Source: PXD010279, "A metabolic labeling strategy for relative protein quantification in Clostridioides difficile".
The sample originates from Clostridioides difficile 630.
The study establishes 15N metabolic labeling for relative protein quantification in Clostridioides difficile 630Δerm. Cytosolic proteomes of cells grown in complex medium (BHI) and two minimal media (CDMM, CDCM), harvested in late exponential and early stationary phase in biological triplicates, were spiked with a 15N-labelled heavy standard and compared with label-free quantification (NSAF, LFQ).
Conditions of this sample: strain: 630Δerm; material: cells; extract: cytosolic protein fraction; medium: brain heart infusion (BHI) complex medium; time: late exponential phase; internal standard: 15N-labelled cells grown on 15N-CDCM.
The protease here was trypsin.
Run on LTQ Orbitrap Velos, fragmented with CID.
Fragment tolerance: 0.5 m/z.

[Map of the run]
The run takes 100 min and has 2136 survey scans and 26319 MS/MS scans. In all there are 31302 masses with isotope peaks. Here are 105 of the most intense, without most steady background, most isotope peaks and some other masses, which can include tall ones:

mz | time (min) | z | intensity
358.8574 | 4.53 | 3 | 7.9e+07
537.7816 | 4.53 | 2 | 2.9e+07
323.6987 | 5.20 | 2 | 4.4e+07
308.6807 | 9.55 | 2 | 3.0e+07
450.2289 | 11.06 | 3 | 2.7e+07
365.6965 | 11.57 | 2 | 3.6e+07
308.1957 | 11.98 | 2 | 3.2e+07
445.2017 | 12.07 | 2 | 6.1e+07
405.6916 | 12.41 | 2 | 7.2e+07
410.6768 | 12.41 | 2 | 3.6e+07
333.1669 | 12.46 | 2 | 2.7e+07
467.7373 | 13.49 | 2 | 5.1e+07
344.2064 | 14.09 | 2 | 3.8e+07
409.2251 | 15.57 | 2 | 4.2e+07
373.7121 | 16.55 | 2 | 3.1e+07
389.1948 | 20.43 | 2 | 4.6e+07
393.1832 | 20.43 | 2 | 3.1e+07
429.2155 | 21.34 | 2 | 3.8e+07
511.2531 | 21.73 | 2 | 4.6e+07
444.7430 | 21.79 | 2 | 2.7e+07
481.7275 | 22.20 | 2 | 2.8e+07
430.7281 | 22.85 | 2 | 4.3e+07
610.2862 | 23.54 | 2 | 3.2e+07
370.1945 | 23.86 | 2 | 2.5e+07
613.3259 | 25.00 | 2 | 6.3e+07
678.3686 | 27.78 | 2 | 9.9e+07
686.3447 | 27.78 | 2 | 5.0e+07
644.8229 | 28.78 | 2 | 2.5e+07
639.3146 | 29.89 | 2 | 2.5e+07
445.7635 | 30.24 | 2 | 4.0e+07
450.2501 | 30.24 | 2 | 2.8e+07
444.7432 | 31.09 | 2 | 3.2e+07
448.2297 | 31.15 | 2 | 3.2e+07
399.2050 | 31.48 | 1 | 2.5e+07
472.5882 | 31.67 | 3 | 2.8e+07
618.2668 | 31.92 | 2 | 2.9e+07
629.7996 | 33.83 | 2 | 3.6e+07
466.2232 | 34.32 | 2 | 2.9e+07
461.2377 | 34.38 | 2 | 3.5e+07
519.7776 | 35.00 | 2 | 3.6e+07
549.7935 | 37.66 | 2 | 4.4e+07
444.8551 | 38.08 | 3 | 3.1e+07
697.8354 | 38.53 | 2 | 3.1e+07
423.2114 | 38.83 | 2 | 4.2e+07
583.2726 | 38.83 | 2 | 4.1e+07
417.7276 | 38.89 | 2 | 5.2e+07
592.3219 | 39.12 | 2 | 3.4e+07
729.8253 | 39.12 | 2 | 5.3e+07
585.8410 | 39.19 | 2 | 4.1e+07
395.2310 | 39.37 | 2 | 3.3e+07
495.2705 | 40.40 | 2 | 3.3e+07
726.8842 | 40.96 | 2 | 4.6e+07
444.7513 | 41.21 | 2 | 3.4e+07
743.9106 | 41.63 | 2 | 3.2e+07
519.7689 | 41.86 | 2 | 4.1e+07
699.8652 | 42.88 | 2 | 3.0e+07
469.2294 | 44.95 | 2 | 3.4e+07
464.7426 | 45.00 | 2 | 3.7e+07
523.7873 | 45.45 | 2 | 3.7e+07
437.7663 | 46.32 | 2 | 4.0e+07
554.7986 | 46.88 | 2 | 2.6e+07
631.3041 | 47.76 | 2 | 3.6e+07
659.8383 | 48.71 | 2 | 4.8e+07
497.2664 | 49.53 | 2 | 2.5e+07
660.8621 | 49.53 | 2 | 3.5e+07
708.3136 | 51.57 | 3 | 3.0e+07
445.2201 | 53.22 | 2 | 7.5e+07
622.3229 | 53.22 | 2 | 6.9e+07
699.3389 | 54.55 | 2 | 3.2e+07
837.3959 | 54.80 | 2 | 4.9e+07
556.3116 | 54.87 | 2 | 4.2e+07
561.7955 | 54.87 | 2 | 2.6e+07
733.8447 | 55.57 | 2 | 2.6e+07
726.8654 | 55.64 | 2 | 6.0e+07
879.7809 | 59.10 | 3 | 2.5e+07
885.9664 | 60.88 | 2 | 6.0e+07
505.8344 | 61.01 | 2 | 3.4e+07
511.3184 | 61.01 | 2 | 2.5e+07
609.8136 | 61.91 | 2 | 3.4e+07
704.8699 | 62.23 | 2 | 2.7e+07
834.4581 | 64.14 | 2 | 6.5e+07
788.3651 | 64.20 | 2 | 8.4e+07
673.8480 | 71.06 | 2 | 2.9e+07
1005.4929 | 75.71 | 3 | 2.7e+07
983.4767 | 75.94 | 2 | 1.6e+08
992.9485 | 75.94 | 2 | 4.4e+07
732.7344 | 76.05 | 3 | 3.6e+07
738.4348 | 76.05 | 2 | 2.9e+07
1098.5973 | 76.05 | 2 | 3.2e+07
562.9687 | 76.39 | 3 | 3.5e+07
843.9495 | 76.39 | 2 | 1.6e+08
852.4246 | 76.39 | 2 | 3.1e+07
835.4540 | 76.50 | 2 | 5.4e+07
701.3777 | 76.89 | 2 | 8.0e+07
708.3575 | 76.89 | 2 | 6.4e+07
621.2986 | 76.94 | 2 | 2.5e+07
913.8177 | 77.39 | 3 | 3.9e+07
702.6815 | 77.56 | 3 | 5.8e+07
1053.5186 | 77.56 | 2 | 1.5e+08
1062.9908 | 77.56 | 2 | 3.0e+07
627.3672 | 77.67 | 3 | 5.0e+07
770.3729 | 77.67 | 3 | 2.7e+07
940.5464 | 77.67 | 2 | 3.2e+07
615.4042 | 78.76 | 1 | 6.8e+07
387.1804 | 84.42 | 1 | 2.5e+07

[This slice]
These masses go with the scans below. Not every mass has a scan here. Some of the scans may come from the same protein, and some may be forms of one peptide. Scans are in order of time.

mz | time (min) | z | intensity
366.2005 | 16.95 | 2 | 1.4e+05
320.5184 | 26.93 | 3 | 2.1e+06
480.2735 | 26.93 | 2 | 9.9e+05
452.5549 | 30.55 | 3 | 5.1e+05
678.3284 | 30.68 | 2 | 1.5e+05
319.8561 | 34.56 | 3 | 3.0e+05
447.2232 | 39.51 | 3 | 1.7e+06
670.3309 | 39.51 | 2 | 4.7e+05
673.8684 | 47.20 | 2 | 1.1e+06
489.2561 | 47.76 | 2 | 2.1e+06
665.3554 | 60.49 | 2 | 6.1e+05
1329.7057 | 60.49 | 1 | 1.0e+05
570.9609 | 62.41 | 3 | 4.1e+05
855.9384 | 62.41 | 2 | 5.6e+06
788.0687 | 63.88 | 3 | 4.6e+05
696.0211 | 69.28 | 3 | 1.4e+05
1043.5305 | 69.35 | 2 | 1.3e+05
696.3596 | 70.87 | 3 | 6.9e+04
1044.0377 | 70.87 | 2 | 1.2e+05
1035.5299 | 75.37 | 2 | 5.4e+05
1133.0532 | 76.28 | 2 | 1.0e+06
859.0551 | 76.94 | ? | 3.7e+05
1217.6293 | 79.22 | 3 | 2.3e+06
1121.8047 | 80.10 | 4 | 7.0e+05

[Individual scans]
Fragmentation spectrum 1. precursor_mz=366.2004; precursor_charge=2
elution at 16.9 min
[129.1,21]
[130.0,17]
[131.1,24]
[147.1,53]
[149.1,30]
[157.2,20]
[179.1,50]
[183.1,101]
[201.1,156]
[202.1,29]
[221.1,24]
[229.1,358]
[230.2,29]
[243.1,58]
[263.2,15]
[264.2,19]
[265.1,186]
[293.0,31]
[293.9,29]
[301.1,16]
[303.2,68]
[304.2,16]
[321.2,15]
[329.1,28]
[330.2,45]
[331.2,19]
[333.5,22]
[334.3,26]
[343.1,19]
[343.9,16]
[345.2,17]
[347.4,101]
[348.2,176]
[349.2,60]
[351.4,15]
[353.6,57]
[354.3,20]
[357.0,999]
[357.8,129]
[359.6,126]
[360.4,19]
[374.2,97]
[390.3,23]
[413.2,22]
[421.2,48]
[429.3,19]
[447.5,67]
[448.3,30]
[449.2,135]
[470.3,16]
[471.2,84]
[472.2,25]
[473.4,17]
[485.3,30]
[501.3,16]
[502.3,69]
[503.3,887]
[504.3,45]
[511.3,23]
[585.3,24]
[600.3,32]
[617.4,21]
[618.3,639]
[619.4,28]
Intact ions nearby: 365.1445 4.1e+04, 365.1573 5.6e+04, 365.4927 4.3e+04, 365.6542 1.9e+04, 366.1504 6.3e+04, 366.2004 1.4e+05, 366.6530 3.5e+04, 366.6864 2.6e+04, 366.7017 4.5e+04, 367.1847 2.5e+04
Fragment ions: y1 at 147.1, y3 at 303.2, y4 at 374.2, y5 at 503.3, y6 at 618.3, b2 at 229.1, b6 at 585.3, y1-H2O at 129.1, y5-H2O at 485.3, y6-H2O at 600.3, a2 at 201.1, a3 at 330.2, parent-H2O(2+) at 357.0, y5+i at 504.3, y6+i at 619.4
Sequences that fit:
- LDEAGVK [99%]
From: Alanine racemase (alr2, Q180W0)

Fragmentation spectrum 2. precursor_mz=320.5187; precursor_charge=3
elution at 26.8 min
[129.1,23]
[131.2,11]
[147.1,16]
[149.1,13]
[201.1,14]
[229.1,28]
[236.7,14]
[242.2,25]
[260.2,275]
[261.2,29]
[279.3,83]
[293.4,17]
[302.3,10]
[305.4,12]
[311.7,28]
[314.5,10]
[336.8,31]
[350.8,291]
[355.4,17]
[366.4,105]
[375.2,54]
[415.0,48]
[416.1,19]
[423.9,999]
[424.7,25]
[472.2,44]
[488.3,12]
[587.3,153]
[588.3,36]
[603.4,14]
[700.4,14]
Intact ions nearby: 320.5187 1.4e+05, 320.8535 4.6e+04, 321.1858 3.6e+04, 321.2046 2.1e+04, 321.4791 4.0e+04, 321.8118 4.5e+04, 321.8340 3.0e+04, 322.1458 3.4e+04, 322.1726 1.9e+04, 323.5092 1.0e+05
Fragment ions: y2 at 260.2, y3 at 375.2, y4 at 488.3, y5 at 603.4, y6(2+) at 366.4, y7(2+) at 423.9, b2 at 229.1, b4 at 472.2, b6 at 700.4, b6(2+) at 350.8, y1-H2O at 129.1, y2-H2O at 242.2
Sequences that fit:
- IDKDIDIK [99%]
From: Alanine racemase (alr2, Q180W0)

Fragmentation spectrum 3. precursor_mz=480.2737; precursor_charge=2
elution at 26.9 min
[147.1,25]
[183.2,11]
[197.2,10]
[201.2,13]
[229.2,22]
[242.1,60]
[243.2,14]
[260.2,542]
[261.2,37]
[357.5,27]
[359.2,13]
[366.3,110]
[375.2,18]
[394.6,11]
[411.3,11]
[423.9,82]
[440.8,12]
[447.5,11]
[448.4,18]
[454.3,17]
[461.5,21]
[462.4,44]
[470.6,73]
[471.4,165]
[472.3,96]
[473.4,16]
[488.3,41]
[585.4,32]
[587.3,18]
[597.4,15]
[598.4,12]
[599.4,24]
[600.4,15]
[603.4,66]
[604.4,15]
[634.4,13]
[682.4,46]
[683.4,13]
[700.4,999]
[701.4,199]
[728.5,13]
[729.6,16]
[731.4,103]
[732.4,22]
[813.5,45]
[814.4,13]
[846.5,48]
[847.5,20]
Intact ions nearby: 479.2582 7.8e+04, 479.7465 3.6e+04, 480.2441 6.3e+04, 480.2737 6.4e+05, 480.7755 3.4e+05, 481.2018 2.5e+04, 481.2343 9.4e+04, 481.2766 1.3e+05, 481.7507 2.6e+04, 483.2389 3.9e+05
The same neutral mass as scan 2, in a different charge state and at about the same time. Recurring here: that scan's b2, b6, y2, y4, y5, y6(2+) and y7(2+).
Fragment ions: y1 at 147.1, y2 at 260.2, y4 at 488.3, y5 at 603.4, y6 at 731.4, y6(2+) at 366.3, y7 at 846.5, y7(2+) at 423.9, b2 at 229.2, b6 at 700.4, b7 at 813.5, y2-H2O at 242.1, b6-H2O at 682.4, parent-H2O(2+) at 471.4, y5+i at 604.4, b6+i at 701.4, y6+i at 732.4, b7+i at 814.4, y7+i at 847.5
Sequences that fit:
- IDKDIDIK [99%]
From: Alanine racemase (alr2, Q180W0)

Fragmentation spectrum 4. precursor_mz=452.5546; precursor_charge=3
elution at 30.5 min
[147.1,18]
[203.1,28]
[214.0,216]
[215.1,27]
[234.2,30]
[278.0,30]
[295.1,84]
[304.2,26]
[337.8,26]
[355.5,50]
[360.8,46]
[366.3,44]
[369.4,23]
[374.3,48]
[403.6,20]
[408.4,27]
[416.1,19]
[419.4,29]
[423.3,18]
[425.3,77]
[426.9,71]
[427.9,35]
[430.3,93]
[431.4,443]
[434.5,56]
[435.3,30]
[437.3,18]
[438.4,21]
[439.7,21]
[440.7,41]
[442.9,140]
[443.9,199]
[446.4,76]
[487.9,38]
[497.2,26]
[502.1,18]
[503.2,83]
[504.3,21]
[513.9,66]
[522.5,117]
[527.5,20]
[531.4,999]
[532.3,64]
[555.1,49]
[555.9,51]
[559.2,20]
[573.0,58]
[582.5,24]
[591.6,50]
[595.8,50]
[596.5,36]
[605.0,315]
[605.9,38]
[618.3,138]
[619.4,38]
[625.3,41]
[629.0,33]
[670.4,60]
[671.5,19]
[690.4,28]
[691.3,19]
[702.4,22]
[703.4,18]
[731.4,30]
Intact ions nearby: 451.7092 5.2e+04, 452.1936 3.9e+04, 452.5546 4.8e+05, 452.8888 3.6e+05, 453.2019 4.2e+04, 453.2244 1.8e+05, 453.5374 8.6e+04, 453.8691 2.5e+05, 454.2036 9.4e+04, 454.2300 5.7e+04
Compared with scan 1, this peptide measures about 624.26 Da heavier. Shared peaks include that scan's y4, y5 and y6.
Fragment ions: y4 at 374.3, y5 at 503.2, y6 at 618.3, y7 at 731.4, y8(2+) at 430.3, y10(2+) at 531.4, y11(2+) at 605.0, b2 at 295.1, b4 at 497.2, b5 at 625.3, y10-H2O(2+) at 522.5, y5+i at 504.3, y6+i at 619.4
Sequences that fit:
- FM(+15.99)SDKLDEAGVK [99%]
From: Alanine racemase (alr2, Q180W0)

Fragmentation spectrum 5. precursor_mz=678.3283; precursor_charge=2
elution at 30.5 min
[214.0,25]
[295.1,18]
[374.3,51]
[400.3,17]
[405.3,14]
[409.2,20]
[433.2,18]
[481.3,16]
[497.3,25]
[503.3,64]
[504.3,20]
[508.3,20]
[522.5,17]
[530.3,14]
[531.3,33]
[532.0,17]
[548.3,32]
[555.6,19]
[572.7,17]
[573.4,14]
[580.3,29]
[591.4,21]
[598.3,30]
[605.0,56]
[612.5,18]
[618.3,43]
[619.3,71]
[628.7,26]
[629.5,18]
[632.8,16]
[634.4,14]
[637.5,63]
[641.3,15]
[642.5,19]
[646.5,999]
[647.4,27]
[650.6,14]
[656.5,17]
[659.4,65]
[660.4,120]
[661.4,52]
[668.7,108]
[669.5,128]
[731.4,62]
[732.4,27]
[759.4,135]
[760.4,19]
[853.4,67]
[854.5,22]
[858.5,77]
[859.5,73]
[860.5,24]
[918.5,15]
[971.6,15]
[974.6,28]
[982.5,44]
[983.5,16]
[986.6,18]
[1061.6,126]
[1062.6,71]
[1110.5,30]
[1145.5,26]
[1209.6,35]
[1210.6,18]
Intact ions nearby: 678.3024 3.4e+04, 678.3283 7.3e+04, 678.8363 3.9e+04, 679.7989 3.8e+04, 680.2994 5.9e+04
The same neutral mass as scan 4, at another charge and at about the same time. Shared peaks include that scan's b4, y4, y5, y6, y7, y10(2+) and y11(2+).
Fragment ions: y4 at 374.3, y5 at 503.3, y6 at 618.3, y7 at 731.4, y9 at 974.6, y10 at 1061.6, y10(2+) at 531.3, y11(2+) at 605.0, b4 at 497.3, b7 at 853.4, b8 at 982.5, b10 at 1110.5, b11 at 1209.6, parent-H2O(2+) at 669.5, y5+i at 504.3, y7+i at 732.4, b7+i at 854.5, b8+i at 983.5, y10+i at 1062.6, b11+i at 1210.6
Sequences that fit:
- FM(+15.99)SDKLDEAGVK [99%]
From: Alanine racemase (alr2, Q180W0)

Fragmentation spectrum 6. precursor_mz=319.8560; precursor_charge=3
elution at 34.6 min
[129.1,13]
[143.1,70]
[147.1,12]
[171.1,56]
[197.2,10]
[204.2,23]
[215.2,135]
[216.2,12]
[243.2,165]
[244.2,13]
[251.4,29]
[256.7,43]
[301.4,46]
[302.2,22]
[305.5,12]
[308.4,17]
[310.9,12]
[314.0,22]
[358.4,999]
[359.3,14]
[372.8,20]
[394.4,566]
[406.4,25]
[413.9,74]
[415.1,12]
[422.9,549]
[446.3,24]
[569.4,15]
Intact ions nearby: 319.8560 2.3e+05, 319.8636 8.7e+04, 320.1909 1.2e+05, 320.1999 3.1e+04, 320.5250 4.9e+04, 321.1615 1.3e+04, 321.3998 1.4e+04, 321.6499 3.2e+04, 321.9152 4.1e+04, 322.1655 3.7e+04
Fragment ions: y4 at 446.3, y6(2+) at 358.4, y7(2+) at 422.9, b2 at 243.2, b4(2+) at 256.7, b7(2+) at 406.4, y7-H2O(2+) at 413.9, a2 at 215.2, parent-H2O(3+) at 314.0
Sequences that fit:
- LELRPAMK [99%]
From: Alanine racemase (alr2, Q180W0)

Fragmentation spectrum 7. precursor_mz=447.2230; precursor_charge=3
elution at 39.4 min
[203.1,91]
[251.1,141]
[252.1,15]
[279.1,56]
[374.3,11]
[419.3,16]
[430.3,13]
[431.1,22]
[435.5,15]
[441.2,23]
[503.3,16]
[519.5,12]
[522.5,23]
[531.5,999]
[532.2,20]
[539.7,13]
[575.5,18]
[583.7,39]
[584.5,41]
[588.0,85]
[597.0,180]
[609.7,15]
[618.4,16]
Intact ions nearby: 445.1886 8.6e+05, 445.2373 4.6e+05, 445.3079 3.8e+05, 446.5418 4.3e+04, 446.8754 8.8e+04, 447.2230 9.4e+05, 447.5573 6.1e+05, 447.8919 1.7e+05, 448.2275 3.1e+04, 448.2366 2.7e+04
Compared with scan 4, this peptide measures about 15.99 Da lighter. Recurring here: that scan's y6 and y10(2+). Shifted by that mass, divided by the ion's charge: scan 4's b2 to 279.1, y11(2+) to 597.0.
Fragment ions: y6 at 618.4, y10(2+) at 531.5, y11(2+) at 597.0, b2 at 279.1, y10-H2O(2+) at 522.5, y11-H2O(2+) at 588.0, a2 at 251.1
Sequences that fit:
- FMSDKLDEAGVK [99%]
From: Alanine racemase (alr2, Q180W0)

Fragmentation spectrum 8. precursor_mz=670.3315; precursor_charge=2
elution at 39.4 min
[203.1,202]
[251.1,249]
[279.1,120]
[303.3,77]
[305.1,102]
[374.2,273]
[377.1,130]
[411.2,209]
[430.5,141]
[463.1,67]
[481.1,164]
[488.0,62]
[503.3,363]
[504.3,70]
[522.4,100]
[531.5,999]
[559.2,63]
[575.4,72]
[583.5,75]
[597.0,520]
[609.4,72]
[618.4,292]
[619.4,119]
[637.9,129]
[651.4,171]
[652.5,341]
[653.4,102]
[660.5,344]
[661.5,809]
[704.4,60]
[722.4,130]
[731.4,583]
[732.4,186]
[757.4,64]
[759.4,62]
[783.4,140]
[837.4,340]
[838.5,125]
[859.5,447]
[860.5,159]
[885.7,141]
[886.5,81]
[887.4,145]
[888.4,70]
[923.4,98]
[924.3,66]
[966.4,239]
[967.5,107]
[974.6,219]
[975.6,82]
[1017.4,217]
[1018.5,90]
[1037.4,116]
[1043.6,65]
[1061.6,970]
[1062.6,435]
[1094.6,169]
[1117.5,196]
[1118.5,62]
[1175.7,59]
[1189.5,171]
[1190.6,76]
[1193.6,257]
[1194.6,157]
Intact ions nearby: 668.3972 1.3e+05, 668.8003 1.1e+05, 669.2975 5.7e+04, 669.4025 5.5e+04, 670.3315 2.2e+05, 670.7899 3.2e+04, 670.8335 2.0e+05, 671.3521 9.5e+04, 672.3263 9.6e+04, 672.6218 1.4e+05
Same neutral mass as scan 7, in a different charge state and at about the same time. Recurring here: scan 7's b2, y6, y10(2+) and y11(2+).
Fragment ions: y3 at 303.3, y4 at 374.2, y5 at 503.3, y6 at 618.4, y7 at 731.4, y8 at 859.5, y8(2+) at 430.5, y9 at 974.6, y9(2+) at 488.0, y10 at 1061.6, y10(2+) at 531.5, y11(2+) at 597.0, b2 at 279.1, b4 at 481.1, b5 at 609.4, b6 at 722.4, b7 at 837.4, b8 at 966.4, b9 at 1037.4, b10 at 1094.6, b11 at 1193.6, y10-H2O at 1043.6, y10-H2O(2+) at 522.4, b4-H2O at 463.1, b6-H2O at 704.4, a2 at 251.1, parent-H2O(2+) at 661.5, y5+i at 504.3, y6+i at 619.4, y7+i at 732.4, b7+i at 838.5, y8+i at 860.5, b8+i at 967.5, y9+i at 975.6, y10+i at 1062.6, b11+i at 1194.6
Sequences that fit:
- FMSDKLDEAGVK [99%]
From: Alanine racemase (alr2, Q180W0)

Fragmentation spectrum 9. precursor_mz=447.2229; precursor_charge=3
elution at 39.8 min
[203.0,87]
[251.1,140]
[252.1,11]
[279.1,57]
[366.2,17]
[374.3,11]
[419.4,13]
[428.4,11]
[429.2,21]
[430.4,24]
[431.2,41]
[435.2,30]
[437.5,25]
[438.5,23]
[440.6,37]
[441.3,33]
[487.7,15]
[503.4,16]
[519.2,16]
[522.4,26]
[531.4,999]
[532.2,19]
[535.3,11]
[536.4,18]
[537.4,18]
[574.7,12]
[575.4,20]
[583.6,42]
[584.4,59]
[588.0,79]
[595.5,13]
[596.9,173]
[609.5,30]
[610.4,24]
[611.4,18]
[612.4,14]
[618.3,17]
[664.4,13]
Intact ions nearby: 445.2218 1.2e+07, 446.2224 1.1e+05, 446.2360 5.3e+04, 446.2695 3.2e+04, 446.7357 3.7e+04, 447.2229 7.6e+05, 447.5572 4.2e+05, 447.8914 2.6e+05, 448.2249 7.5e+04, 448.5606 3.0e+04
The same precursor as scan 7 and at about the same time. The peaks in common include that scan's b2, y10(2+) and y11(2+).
Fragment ions: y8(2+) at 430.4, y10(2+) at 531.4, y11(2+) at 596.9, b2 at 279.1, b5 at 609.5, y10-H2O(2+) at 522.4, a2 at 251.1
Sequences that fit:
- FMSDKLDEAGVK [99%]
From: Alanine racemase (alr2, Q180W0)

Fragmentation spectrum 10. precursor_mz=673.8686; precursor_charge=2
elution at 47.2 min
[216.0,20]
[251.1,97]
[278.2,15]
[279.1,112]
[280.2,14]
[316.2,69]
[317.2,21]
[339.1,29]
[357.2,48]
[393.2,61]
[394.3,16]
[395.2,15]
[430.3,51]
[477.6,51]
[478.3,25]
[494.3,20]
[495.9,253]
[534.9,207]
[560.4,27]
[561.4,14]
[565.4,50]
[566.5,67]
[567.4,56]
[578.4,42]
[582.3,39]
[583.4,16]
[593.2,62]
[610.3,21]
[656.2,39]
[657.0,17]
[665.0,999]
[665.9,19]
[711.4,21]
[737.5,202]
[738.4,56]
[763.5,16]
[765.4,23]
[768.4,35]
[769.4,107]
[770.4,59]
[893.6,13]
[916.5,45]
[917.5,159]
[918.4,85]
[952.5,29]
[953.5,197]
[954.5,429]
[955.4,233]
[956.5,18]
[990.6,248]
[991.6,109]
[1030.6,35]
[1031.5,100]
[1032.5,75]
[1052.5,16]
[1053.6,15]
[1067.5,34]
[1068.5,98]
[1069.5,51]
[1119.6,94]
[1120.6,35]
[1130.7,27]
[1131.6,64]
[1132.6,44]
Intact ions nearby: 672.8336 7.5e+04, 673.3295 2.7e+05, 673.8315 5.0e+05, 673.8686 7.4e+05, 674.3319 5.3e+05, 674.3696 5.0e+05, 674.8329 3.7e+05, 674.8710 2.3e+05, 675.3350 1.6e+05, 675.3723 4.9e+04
Fragment ions: y7 at 737.5, y10 at 990.6, y10(2+) at 495.9, y11 at 1119.6, y11(2+) at 560.4, b3 at 357.2, b6 at 610.3, b10 at 1030.6, b3-H2O at 339.1, b5-NH3 at 494.3, b6-NH3 at 593.2, parent-H2O(2+) at 665.0, y7+i at 738.4, y10+i at 991.6, y11+i at 1120.6
Sequences that fit:
- QVEPGVGISYGLK [99%]
From: Alanine racemase (alr2, Q180W0)

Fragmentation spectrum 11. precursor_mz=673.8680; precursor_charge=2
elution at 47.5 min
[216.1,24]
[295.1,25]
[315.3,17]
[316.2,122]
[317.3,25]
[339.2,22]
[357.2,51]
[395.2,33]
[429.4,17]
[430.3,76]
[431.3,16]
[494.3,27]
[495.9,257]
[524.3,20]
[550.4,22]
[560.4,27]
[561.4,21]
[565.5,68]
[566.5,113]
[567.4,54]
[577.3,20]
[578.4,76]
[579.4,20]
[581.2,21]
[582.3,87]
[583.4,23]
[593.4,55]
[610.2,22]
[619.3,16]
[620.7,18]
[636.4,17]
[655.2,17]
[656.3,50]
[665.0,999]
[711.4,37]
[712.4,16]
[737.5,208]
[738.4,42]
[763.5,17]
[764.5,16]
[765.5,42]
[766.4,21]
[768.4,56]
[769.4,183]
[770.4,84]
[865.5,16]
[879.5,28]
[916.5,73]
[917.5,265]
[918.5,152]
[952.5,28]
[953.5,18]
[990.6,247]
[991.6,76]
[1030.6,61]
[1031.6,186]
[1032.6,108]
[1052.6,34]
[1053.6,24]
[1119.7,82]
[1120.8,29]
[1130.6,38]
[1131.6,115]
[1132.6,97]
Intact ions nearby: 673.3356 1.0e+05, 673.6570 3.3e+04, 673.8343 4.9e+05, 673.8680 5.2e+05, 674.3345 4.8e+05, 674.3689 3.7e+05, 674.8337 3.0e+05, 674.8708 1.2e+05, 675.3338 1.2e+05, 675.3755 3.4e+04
The same precursor as scan 10 and at about the same time. The peaks in common include scan 10's b3, b10, y7, y10, y10(2+), y11 and y11(2+).
Fragment ions: y3 at 317.3, y5 at 567.4, y7 at 737.5, y10 at 990.6, y10(2+) at 495.9, y11 at 1119.7, y11(2+) at 560.4, b3 at 357.2, b10 at 1030.6, b3-H2O at 339.2, b5-NH3 at 494.3, b6-NH3 at 593.4, b8-NH3 at 763.5, a6 at 582.3, parent-H2O(2+) at 665.0, y7+i at 738.4, y10+i at 991.6, y11+i at 1120.8
Sequences that fit:
- QVEPGVGISYGLK [90%]
From: Alanine racemase (alr2, Q180W0)

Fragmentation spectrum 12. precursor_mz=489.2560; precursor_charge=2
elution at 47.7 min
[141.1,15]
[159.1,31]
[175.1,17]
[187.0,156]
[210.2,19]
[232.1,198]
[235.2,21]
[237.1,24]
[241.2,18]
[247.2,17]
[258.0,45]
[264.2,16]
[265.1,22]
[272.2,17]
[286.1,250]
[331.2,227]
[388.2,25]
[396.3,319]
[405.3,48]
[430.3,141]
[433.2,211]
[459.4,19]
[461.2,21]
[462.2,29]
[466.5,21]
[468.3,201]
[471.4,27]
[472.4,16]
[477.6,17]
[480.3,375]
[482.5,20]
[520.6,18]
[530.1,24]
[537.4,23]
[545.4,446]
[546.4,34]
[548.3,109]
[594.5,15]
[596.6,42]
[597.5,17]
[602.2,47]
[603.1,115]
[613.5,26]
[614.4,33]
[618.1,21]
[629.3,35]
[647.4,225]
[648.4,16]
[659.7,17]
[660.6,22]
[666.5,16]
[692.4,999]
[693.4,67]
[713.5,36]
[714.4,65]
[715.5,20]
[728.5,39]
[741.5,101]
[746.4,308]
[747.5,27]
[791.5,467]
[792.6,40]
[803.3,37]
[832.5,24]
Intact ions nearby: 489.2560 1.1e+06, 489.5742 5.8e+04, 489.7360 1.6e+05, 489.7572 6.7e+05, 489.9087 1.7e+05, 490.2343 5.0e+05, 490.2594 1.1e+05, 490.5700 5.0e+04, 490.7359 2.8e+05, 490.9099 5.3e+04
Fragment ions: y2 at 232.1, y3 at 331.2, y4 at 430.3, y5 at 545.4, y6 at 692.4, y7 at 791.5, y7(2+) at 396.3, b2 at 187.0, b3 at 286.1, b4 at 433.2, b5 at 548.3, b6 at 647.4, b7 at 746.4, b8 at 803.3, b6-H2O at 629.3, b7-H2O at 728.5, a2 at 159.1, a4 at 405.3, parent-H2O(2+) at 480.3, y5+i at 546.4, b6+i at 648.4, y6+i at 693.4, b7+i at 747.5, y7+i at 792.6
Sequences that fit:
- GEVFDVVGR [99%]
From: Alanine racemase (alr2, Q180W0)

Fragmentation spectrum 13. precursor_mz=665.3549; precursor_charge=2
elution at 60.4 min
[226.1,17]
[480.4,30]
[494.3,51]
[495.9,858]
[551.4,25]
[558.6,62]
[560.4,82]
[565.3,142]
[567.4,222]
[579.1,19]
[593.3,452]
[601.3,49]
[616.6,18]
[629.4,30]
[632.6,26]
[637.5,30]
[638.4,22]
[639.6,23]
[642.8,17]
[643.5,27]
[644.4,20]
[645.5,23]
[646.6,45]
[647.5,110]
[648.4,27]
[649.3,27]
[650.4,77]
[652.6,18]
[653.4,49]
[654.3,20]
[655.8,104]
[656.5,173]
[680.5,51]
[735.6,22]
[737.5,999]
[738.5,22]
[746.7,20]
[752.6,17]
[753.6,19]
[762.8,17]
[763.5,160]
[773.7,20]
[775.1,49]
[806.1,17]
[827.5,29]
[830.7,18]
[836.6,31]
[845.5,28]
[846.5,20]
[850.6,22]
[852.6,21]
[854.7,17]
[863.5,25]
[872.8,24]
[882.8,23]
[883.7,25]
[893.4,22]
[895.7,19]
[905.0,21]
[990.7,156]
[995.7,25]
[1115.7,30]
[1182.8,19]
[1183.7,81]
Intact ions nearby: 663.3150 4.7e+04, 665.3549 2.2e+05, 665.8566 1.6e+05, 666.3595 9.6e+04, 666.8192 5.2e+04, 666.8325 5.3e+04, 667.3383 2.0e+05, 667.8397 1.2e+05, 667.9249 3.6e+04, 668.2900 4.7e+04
Relative to scan 11, the neutral mass is about 17.03 Da lighter. The peaks in common include scan 11's y5, y7, y10, y10(2+) and y11(2+).
Fragment ions: y4 at 480.4, y5 at 567.4, y6 at 680.5, y7 at 737.5, y8 at 836.6, y10 at 990.7, y10(2+) at 495.9, y11(2+) at 560.4, b5 at 494.3, b6 at 593.3, b7 at 650.4, b8 at 763.5, b9 at 850.6, b12 at 1183.7, b10-H2O at 995.7, a6 at 565.3, parent-H2O(2+) at 656.5, y7+i at 738.5
Sequences that fit:
- (-17.03)-QVEPGVGISYGLK [99%]
From: Alanine racemase (alr2, Q180W0)

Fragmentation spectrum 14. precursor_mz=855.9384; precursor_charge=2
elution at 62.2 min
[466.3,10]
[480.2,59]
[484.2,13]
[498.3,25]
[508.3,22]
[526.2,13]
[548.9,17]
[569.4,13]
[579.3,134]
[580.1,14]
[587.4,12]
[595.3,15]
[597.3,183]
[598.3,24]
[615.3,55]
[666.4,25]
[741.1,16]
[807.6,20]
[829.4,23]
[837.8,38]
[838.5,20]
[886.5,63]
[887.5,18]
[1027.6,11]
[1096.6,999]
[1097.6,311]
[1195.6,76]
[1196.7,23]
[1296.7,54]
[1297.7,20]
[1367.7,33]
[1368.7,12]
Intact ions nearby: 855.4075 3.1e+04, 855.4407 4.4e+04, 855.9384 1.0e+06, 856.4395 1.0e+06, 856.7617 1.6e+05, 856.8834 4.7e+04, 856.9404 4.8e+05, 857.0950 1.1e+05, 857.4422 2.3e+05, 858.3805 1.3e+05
Fragment ions: y4 at 480.2, y5 at 595.3, y6 at 666.4, y7 at 829.4, y8 at 886.5, y10 at 1096.6, y11 at 1195.6, y12 at 1296.7, y13 at 1367.7, b6 at 615.3, b5-H2O at 498.3, b6-H2O at 597.3, y8+i at 887.5, y10+i at 1097.6, y11+i at 1196.7, y12+i at 1297.7, y13+i at 1368.7
Sequences that fit:
- ETIATVPIGYADGFTR [99%]
From: Alanine racemase (alr2, Q180W0)

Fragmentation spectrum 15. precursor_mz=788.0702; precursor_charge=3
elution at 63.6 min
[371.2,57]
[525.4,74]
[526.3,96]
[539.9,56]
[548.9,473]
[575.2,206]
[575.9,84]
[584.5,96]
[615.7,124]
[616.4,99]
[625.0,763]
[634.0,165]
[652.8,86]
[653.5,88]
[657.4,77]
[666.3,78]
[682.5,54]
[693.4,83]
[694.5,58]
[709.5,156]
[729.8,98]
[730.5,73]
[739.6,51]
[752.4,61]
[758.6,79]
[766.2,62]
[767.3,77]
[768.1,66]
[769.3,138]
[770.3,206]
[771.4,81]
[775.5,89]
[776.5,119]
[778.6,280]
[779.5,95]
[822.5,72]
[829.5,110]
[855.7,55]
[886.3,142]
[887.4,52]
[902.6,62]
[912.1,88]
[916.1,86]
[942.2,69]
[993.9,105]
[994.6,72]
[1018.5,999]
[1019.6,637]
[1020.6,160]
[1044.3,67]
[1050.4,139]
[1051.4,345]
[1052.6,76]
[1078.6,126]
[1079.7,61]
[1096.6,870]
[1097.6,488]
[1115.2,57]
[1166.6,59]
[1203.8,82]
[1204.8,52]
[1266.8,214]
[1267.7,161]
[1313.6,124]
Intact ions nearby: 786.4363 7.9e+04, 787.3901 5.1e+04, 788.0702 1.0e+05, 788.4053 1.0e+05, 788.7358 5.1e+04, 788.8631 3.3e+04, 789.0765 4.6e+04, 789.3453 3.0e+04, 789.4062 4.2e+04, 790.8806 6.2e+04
Compared with scan 14, this peptide measures about 651.33 Da heavier. The peaks in common include scan 14's y6, y7, y8 and y10. Shifted by that mass: scan 14's b6 to 1266.8 (b12 here).
Fragment ions: y6 at 666.3, y7 at 829.5, y8 at 886.3, y10 at 1096.6, y10(2+) at 548.9, b11(2+) at 584.5, b12 at 1266.8, b12(2+) at 634.0, b13(2+) at 682.5, b18(2+) at 942.2, b20(2+) at 1044.3, y10-H2O at 1078.6, b12-H2O(2+) at 625.0, b15-H2O(2+) at 758.6, y8+i at 887.4, y10+i at 1097.6, b12+i at 1267.7
Sequences that fit:
- YTTTGKETIATVPIGYADGFTR [90%]
From: Alanine racemase (alr2, Q180W0)

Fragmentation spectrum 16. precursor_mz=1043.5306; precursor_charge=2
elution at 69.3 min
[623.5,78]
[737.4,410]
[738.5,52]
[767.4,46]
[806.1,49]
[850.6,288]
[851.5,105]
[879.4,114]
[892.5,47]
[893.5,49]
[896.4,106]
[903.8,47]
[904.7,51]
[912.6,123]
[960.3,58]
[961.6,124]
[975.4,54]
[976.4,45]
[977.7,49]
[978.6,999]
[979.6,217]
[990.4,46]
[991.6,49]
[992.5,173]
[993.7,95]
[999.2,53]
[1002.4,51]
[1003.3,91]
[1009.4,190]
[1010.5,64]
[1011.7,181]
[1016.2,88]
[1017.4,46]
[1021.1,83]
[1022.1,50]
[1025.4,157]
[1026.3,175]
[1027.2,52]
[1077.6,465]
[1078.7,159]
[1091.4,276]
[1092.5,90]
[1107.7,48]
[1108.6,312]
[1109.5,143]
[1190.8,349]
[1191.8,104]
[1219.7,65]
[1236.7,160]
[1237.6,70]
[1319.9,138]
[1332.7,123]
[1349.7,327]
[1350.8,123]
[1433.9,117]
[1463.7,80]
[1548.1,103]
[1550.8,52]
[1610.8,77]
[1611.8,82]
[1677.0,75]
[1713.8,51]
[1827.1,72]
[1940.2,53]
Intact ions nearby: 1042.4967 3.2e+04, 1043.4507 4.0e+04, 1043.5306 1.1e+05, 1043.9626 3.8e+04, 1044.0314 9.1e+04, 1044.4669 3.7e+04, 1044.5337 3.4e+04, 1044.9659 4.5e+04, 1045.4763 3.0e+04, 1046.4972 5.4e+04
Fragment ions: y5 at 623.5, y6 at 737.4, y7 at 850.6, y8 at 978.6, y9 at 1077.6, y10 at 1190.8, y11 at 1319.9, y12 at 1433.9, y13 at 1548.1, y14 at 1677.0, y15(2+) at 912.6, b6 at 767.4, b7 at 896.4, b8 at 1009.4, b9 at 1108.6, b10 at 1236.7, b11 at 1349.7, b12 at 1463.7, b13 at 1550.8, b14 at 1713.8, b15 at 1827.1, y8-NH3 at 961.6, b7-NH3 at 879.4, b8-H2O at 991.6, b8-NH3 at 992.5, b10-NH3 at 1219.7, b11-NH3 at 1332.7, y6+i at 738.5, y7+i at 851.5, y8+i at 979.6, b8-NH3+i at 993.7, b8+i at 1010.5, y9+i at 1078.7, b9+i at 1109.5, y10+i at 1191.8, b10+i at 1237.6, b11+i at 1350.8
Sequences that fit:
- VYM(+15.99)ENNELVQINSYLLK [99%]
From: Alanine racemase (alr2, Q180W0)

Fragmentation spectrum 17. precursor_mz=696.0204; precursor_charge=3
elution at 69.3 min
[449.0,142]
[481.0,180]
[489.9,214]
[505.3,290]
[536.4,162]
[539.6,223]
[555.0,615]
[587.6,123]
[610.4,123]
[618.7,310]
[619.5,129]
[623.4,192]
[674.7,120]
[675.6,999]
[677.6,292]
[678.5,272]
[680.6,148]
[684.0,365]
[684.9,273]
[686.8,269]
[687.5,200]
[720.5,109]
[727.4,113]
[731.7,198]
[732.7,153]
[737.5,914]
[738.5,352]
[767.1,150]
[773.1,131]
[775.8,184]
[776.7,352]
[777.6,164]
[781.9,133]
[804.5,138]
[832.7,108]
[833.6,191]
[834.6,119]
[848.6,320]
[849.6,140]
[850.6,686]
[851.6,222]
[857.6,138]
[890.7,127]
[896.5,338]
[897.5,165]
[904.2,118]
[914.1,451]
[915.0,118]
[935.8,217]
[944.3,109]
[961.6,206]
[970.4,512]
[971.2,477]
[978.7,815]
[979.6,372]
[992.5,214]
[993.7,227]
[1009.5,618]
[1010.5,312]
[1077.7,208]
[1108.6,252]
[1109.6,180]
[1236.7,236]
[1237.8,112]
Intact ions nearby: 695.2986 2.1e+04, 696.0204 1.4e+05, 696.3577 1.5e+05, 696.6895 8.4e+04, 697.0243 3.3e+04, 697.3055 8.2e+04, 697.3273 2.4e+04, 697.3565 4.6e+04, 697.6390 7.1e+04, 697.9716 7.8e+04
Same neutral mass as scan 16, in a different charge state and at about the same time. Recurring here: that scan's b8, b9, b10, y5, y6, y7, y8 and y9.
Fragment ions: y4 at 536.4, y5 at 623.4, y6 at 737.5, y7 at 850.6, y8 at 978.7, y8(2+) at 489.9, y9 at 1077.7, y9(2+) at 539.6, b7 at 896.5, b8 at 1009.5, b8(2+) at 505.3, b9 at 1108.6, b9(2+) at 555.0, b10 at 1236.7, b10(2+) at 618.7, b11(2+) at 675.6, b14(2+) at 857.6, b15(2+) at 914.1, b16(2+) at 970.4, y6-NH3 at 720.5, b14-H2O(2+) at 848.6, b16-H2O(2+) or y8-NH3 at 961.6, y6+i at 738.5, y7+i at 851.6, b7+i at 897.5, y8+i at 979.6, b8+i at 1010.5, b9+i at 1109.6, b10+i at 1237.8
Sequences that fit:
- VYM(+15.99)ENNELVQINSYLLK [99%]
From: Alanine racemase (alr2, Q180W0)

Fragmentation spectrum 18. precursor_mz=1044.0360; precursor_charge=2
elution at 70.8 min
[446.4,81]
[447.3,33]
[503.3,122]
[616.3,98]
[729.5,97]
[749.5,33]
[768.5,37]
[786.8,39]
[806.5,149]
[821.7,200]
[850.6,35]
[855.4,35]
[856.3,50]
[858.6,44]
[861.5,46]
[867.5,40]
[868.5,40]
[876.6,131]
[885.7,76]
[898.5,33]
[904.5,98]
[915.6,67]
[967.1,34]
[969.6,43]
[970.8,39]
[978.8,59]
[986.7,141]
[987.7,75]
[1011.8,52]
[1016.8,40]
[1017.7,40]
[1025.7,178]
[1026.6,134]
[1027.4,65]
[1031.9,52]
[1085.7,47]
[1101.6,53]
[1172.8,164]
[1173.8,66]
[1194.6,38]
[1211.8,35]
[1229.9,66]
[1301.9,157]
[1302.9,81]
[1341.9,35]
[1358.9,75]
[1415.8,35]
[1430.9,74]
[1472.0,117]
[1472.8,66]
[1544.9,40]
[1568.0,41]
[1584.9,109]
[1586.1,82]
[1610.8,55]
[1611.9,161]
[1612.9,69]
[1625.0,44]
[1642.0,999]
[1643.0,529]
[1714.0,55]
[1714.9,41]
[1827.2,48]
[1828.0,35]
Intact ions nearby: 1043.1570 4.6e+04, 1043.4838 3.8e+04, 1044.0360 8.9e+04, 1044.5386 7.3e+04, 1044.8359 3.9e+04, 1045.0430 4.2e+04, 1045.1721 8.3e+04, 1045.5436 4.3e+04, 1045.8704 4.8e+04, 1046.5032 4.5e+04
Fragment ions: y4 at 503.3, y5 at 616.3, y6 at 729.5, y7 at 858.6, y8 at 986.7, y9 at 1085.7, y10 at 1172.8, y11 at 1301.9, y12 at 1430.9, y13 at 1544.9, y14 at 1642.0, y14(2+) at 821.7, y15(2+) at 885.7, b4 at 446.4, b8 at 915.6, b10 at 1101.6, b12 at 1358.9, b13 at 1472.0, b14 at 1584.9, b15 at 1714.0, b16 at 1827.2, y8-NH3 at 969.6, y14-NH3 at 1625.0, y15-H2O(2+) at 876.6, b7-H2O at 768.5, b8-NH3 at 898.5, b11-H2O at 1211.8, b12-NH3 at 1341.9, b14-NH3 at 1568.0, b4+i at 447.3, y10+i at 1173.8, y11+i at 1302.9, b13+i at 1472.8, b14+i at 1586.1, y14+i at 1643.0, b15+i at 1714.9, b16+i at 1828.0
Sequences that fit:
- IGFQPNEESVQEIIELNK [99%]
From: Alanine racemase (alr2, Q180W0)

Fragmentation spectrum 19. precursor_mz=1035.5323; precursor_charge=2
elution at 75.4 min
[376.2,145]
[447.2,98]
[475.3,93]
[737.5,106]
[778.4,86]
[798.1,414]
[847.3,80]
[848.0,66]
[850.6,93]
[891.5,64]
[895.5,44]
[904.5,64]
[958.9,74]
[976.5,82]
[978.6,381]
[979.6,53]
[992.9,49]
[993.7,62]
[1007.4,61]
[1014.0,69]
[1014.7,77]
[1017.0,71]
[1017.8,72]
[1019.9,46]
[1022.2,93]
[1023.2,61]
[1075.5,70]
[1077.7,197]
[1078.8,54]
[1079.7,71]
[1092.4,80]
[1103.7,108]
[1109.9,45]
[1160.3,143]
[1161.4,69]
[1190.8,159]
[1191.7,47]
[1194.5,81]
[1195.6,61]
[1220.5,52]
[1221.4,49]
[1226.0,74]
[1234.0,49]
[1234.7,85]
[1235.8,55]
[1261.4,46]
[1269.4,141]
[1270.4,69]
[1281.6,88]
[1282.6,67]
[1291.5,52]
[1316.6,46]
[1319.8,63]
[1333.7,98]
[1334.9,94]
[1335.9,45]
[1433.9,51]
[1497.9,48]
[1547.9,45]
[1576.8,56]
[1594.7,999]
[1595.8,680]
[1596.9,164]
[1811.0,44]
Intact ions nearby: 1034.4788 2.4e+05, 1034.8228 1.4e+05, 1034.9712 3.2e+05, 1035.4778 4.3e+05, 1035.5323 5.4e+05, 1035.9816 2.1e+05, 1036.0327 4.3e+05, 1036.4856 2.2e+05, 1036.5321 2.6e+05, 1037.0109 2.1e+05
Relative to scan 17, this peptide measures about 15.99 Da lighter. Recurring here: that scan's y6, y7, y8 and y9. Moved by the same mass: that scan's b9 to 1092.4, b10 to 1220.5.
Fragment ions: y6 at 737.5, y7 at 850.6, y8 at 978.6, y9 at 1077.7, y10 at 1190.8, y11 at 1319.8, y12 at 1433.9, y13 at 1547.9, y15(2+) at 904.5, b9 at 1092.4, b10 at 1220.5, b11 at 1333.7, b15 at 1811.0, y15-H2O(2+) at 895.5, b3-H2O at 376.2, b8-NH3 at 976.5, b9-NH3 at 1075.5, b11-NH3 at 1316.6, y8+i at 979.6, y9+i at 1078.8, y10+i at 1191.7, b10+i at 1221.4
Sequences that fit:
- VYMENNELVQINSYLLK [99%]
From: Alanine racemase (alr2, Q180W0)

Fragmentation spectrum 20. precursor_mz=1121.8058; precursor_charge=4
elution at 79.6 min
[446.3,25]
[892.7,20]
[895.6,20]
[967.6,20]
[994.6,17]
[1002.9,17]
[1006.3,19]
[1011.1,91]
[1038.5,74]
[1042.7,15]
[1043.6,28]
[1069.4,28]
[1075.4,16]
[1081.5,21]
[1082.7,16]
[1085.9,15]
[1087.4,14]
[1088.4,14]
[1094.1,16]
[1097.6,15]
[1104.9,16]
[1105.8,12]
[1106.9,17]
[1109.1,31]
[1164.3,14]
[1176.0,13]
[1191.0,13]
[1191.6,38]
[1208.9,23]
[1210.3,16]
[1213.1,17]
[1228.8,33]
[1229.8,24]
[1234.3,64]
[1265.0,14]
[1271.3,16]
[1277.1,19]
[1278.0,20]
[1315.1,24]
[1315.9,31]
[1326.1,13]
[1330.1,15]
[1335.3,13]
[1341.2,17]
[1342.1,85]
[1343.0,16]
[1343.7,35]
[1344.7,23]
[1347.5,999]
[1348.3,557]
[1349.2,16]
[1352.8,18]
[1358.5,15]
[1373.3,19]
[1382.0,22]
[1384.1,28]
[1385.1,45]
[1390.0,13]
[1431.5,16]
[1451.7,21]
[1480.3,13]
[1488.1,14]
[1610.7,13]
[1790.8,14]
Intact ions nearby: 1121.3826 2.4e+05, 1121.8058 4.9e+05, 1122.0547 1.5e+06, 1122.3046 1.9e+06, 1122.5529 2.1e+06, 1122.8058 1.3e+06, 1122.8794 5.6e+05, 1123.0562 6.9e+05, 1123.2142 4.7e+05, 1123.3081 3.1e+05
Fragment ions: y9 at 967.6, y21(2+) at 1208.9, y34(3+) at 1315.1, b4 at 446.3, b35(3+) at 1342.1, b36(3+) at 1385.1, b21-H2O(2+) at 1228.8
Sequences that fit:
- IGFQPNEESVQEIIELNKLEYIDLEGMFTHFATADEVSK [80%]
From: Alanine racemase (alr2, Q180W0), if the peptide is right

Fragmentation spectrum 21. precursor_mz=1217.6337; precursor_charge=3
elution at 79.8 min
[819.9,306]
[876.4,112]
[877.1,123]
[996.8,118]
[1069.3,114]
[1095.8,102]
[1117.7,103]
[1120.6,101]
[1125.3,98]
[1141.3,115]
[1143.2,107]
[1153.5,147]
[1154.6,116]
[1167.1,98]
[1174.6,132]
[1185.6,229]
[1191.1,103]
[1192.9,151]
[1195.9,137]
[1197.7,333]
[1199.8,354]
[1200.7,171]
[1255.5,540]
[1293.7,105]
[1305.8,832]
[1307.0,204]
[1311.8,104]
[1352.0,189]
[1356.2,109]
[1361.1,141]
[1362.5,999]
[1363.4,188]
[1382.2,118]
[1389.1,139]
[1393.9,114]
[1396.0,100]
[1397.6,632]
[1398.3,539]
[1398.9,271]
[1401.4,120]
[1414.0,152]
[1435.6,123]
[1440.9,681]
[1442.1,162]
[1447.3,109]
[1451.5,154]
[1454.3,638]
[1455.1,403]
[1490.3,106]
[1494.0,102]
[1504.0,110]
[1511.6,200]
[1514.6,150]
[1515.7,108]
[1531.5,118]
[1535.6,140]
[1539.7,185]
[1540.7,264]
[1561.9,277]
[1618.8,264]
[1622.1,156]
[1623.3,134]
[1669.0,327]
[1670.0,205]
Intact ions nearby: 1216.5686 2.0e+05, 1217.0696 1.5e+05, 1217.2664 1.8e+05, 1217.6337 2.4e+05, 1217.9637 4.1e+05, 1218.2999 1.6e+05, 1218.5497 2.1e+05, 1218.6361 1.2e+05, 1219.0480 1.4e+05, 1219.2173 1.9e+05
Fragment ions: no ion series assigned
Sequences that fit: unknown

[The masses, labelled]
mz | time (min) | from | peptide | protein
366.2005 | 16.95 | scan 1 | LDEAGVK | alr2
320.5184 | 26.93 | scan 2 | IDKDIDIK | alr2
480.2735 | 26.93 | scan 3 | IDKDIDIK | alr2
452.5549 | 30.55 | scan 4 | FM(+15.99)SDKLDEAGVK | alr2
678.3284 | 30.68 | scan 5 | FM(+15.99)SDKLDEAGVK | alr2
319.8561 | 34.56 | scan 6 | LELRPAMK | alr2
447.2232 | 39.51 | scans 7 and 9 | FMSDKLDEAGVK | alr2
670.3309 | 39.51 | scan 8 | FMSDKLDEAGVK | alr2
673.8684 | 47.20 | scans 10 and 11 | QVEPGVGISYGLK | alr2
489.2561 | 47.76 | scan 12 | GEVFDVVGR | alr2
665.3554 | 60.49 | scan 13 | (-17.03)-QVEPGVGISYGLK | alr2
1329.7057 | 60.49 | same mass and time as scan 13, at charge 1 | (-17.03)-QVEPGVGISYGLK | alr2
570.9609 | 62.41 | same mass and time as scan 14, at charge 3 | ETIATVPIGYADGFTR | alr2
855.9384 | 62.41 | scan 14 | ETIATVPIGYADGFTR | alr2
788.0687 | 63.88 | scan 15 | YTTTGKETIATVPIGYADGFTR | alr2
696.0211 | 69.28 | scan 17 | VYM(+15.99)ENNELVQINSYLLK | alr2
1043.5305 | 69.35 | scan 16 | VYM(+15.99)ENNELVQINSYLLK | alr2
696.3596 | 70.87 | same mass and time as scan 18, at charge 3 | IGFQPNEESVQEIIELNK | alr2
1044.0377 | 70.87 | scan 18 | IGFQPNEESVQEIIELNK | alr2
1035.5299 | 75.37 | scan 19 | VYMENNELVQINSYLLK | alr2
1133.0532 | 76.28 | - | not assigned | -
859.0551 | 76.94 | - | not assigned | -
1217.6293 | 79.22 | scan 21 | not assigned | -
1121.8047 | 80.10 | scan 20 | IGFQPNEESVQEIIELNKLEYIDLEGMFTHFATADEVSK (uncertain) | alr2, if the peptide is right

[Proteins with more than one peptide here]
- Scans 1, 2, 3, 4, 5, 6, 7, 8, 9, 10, 11, 12, 13, 14, 15, 16, 17, 18 and 19: 10 peptides of Alanine racemase (alr2, Q180W0). These scans cover residues 138-155, 188-199, 242-249, 259-293, 304-312, 322-329 and 369-385 of its 385 residues. Scan 20 may belong here too.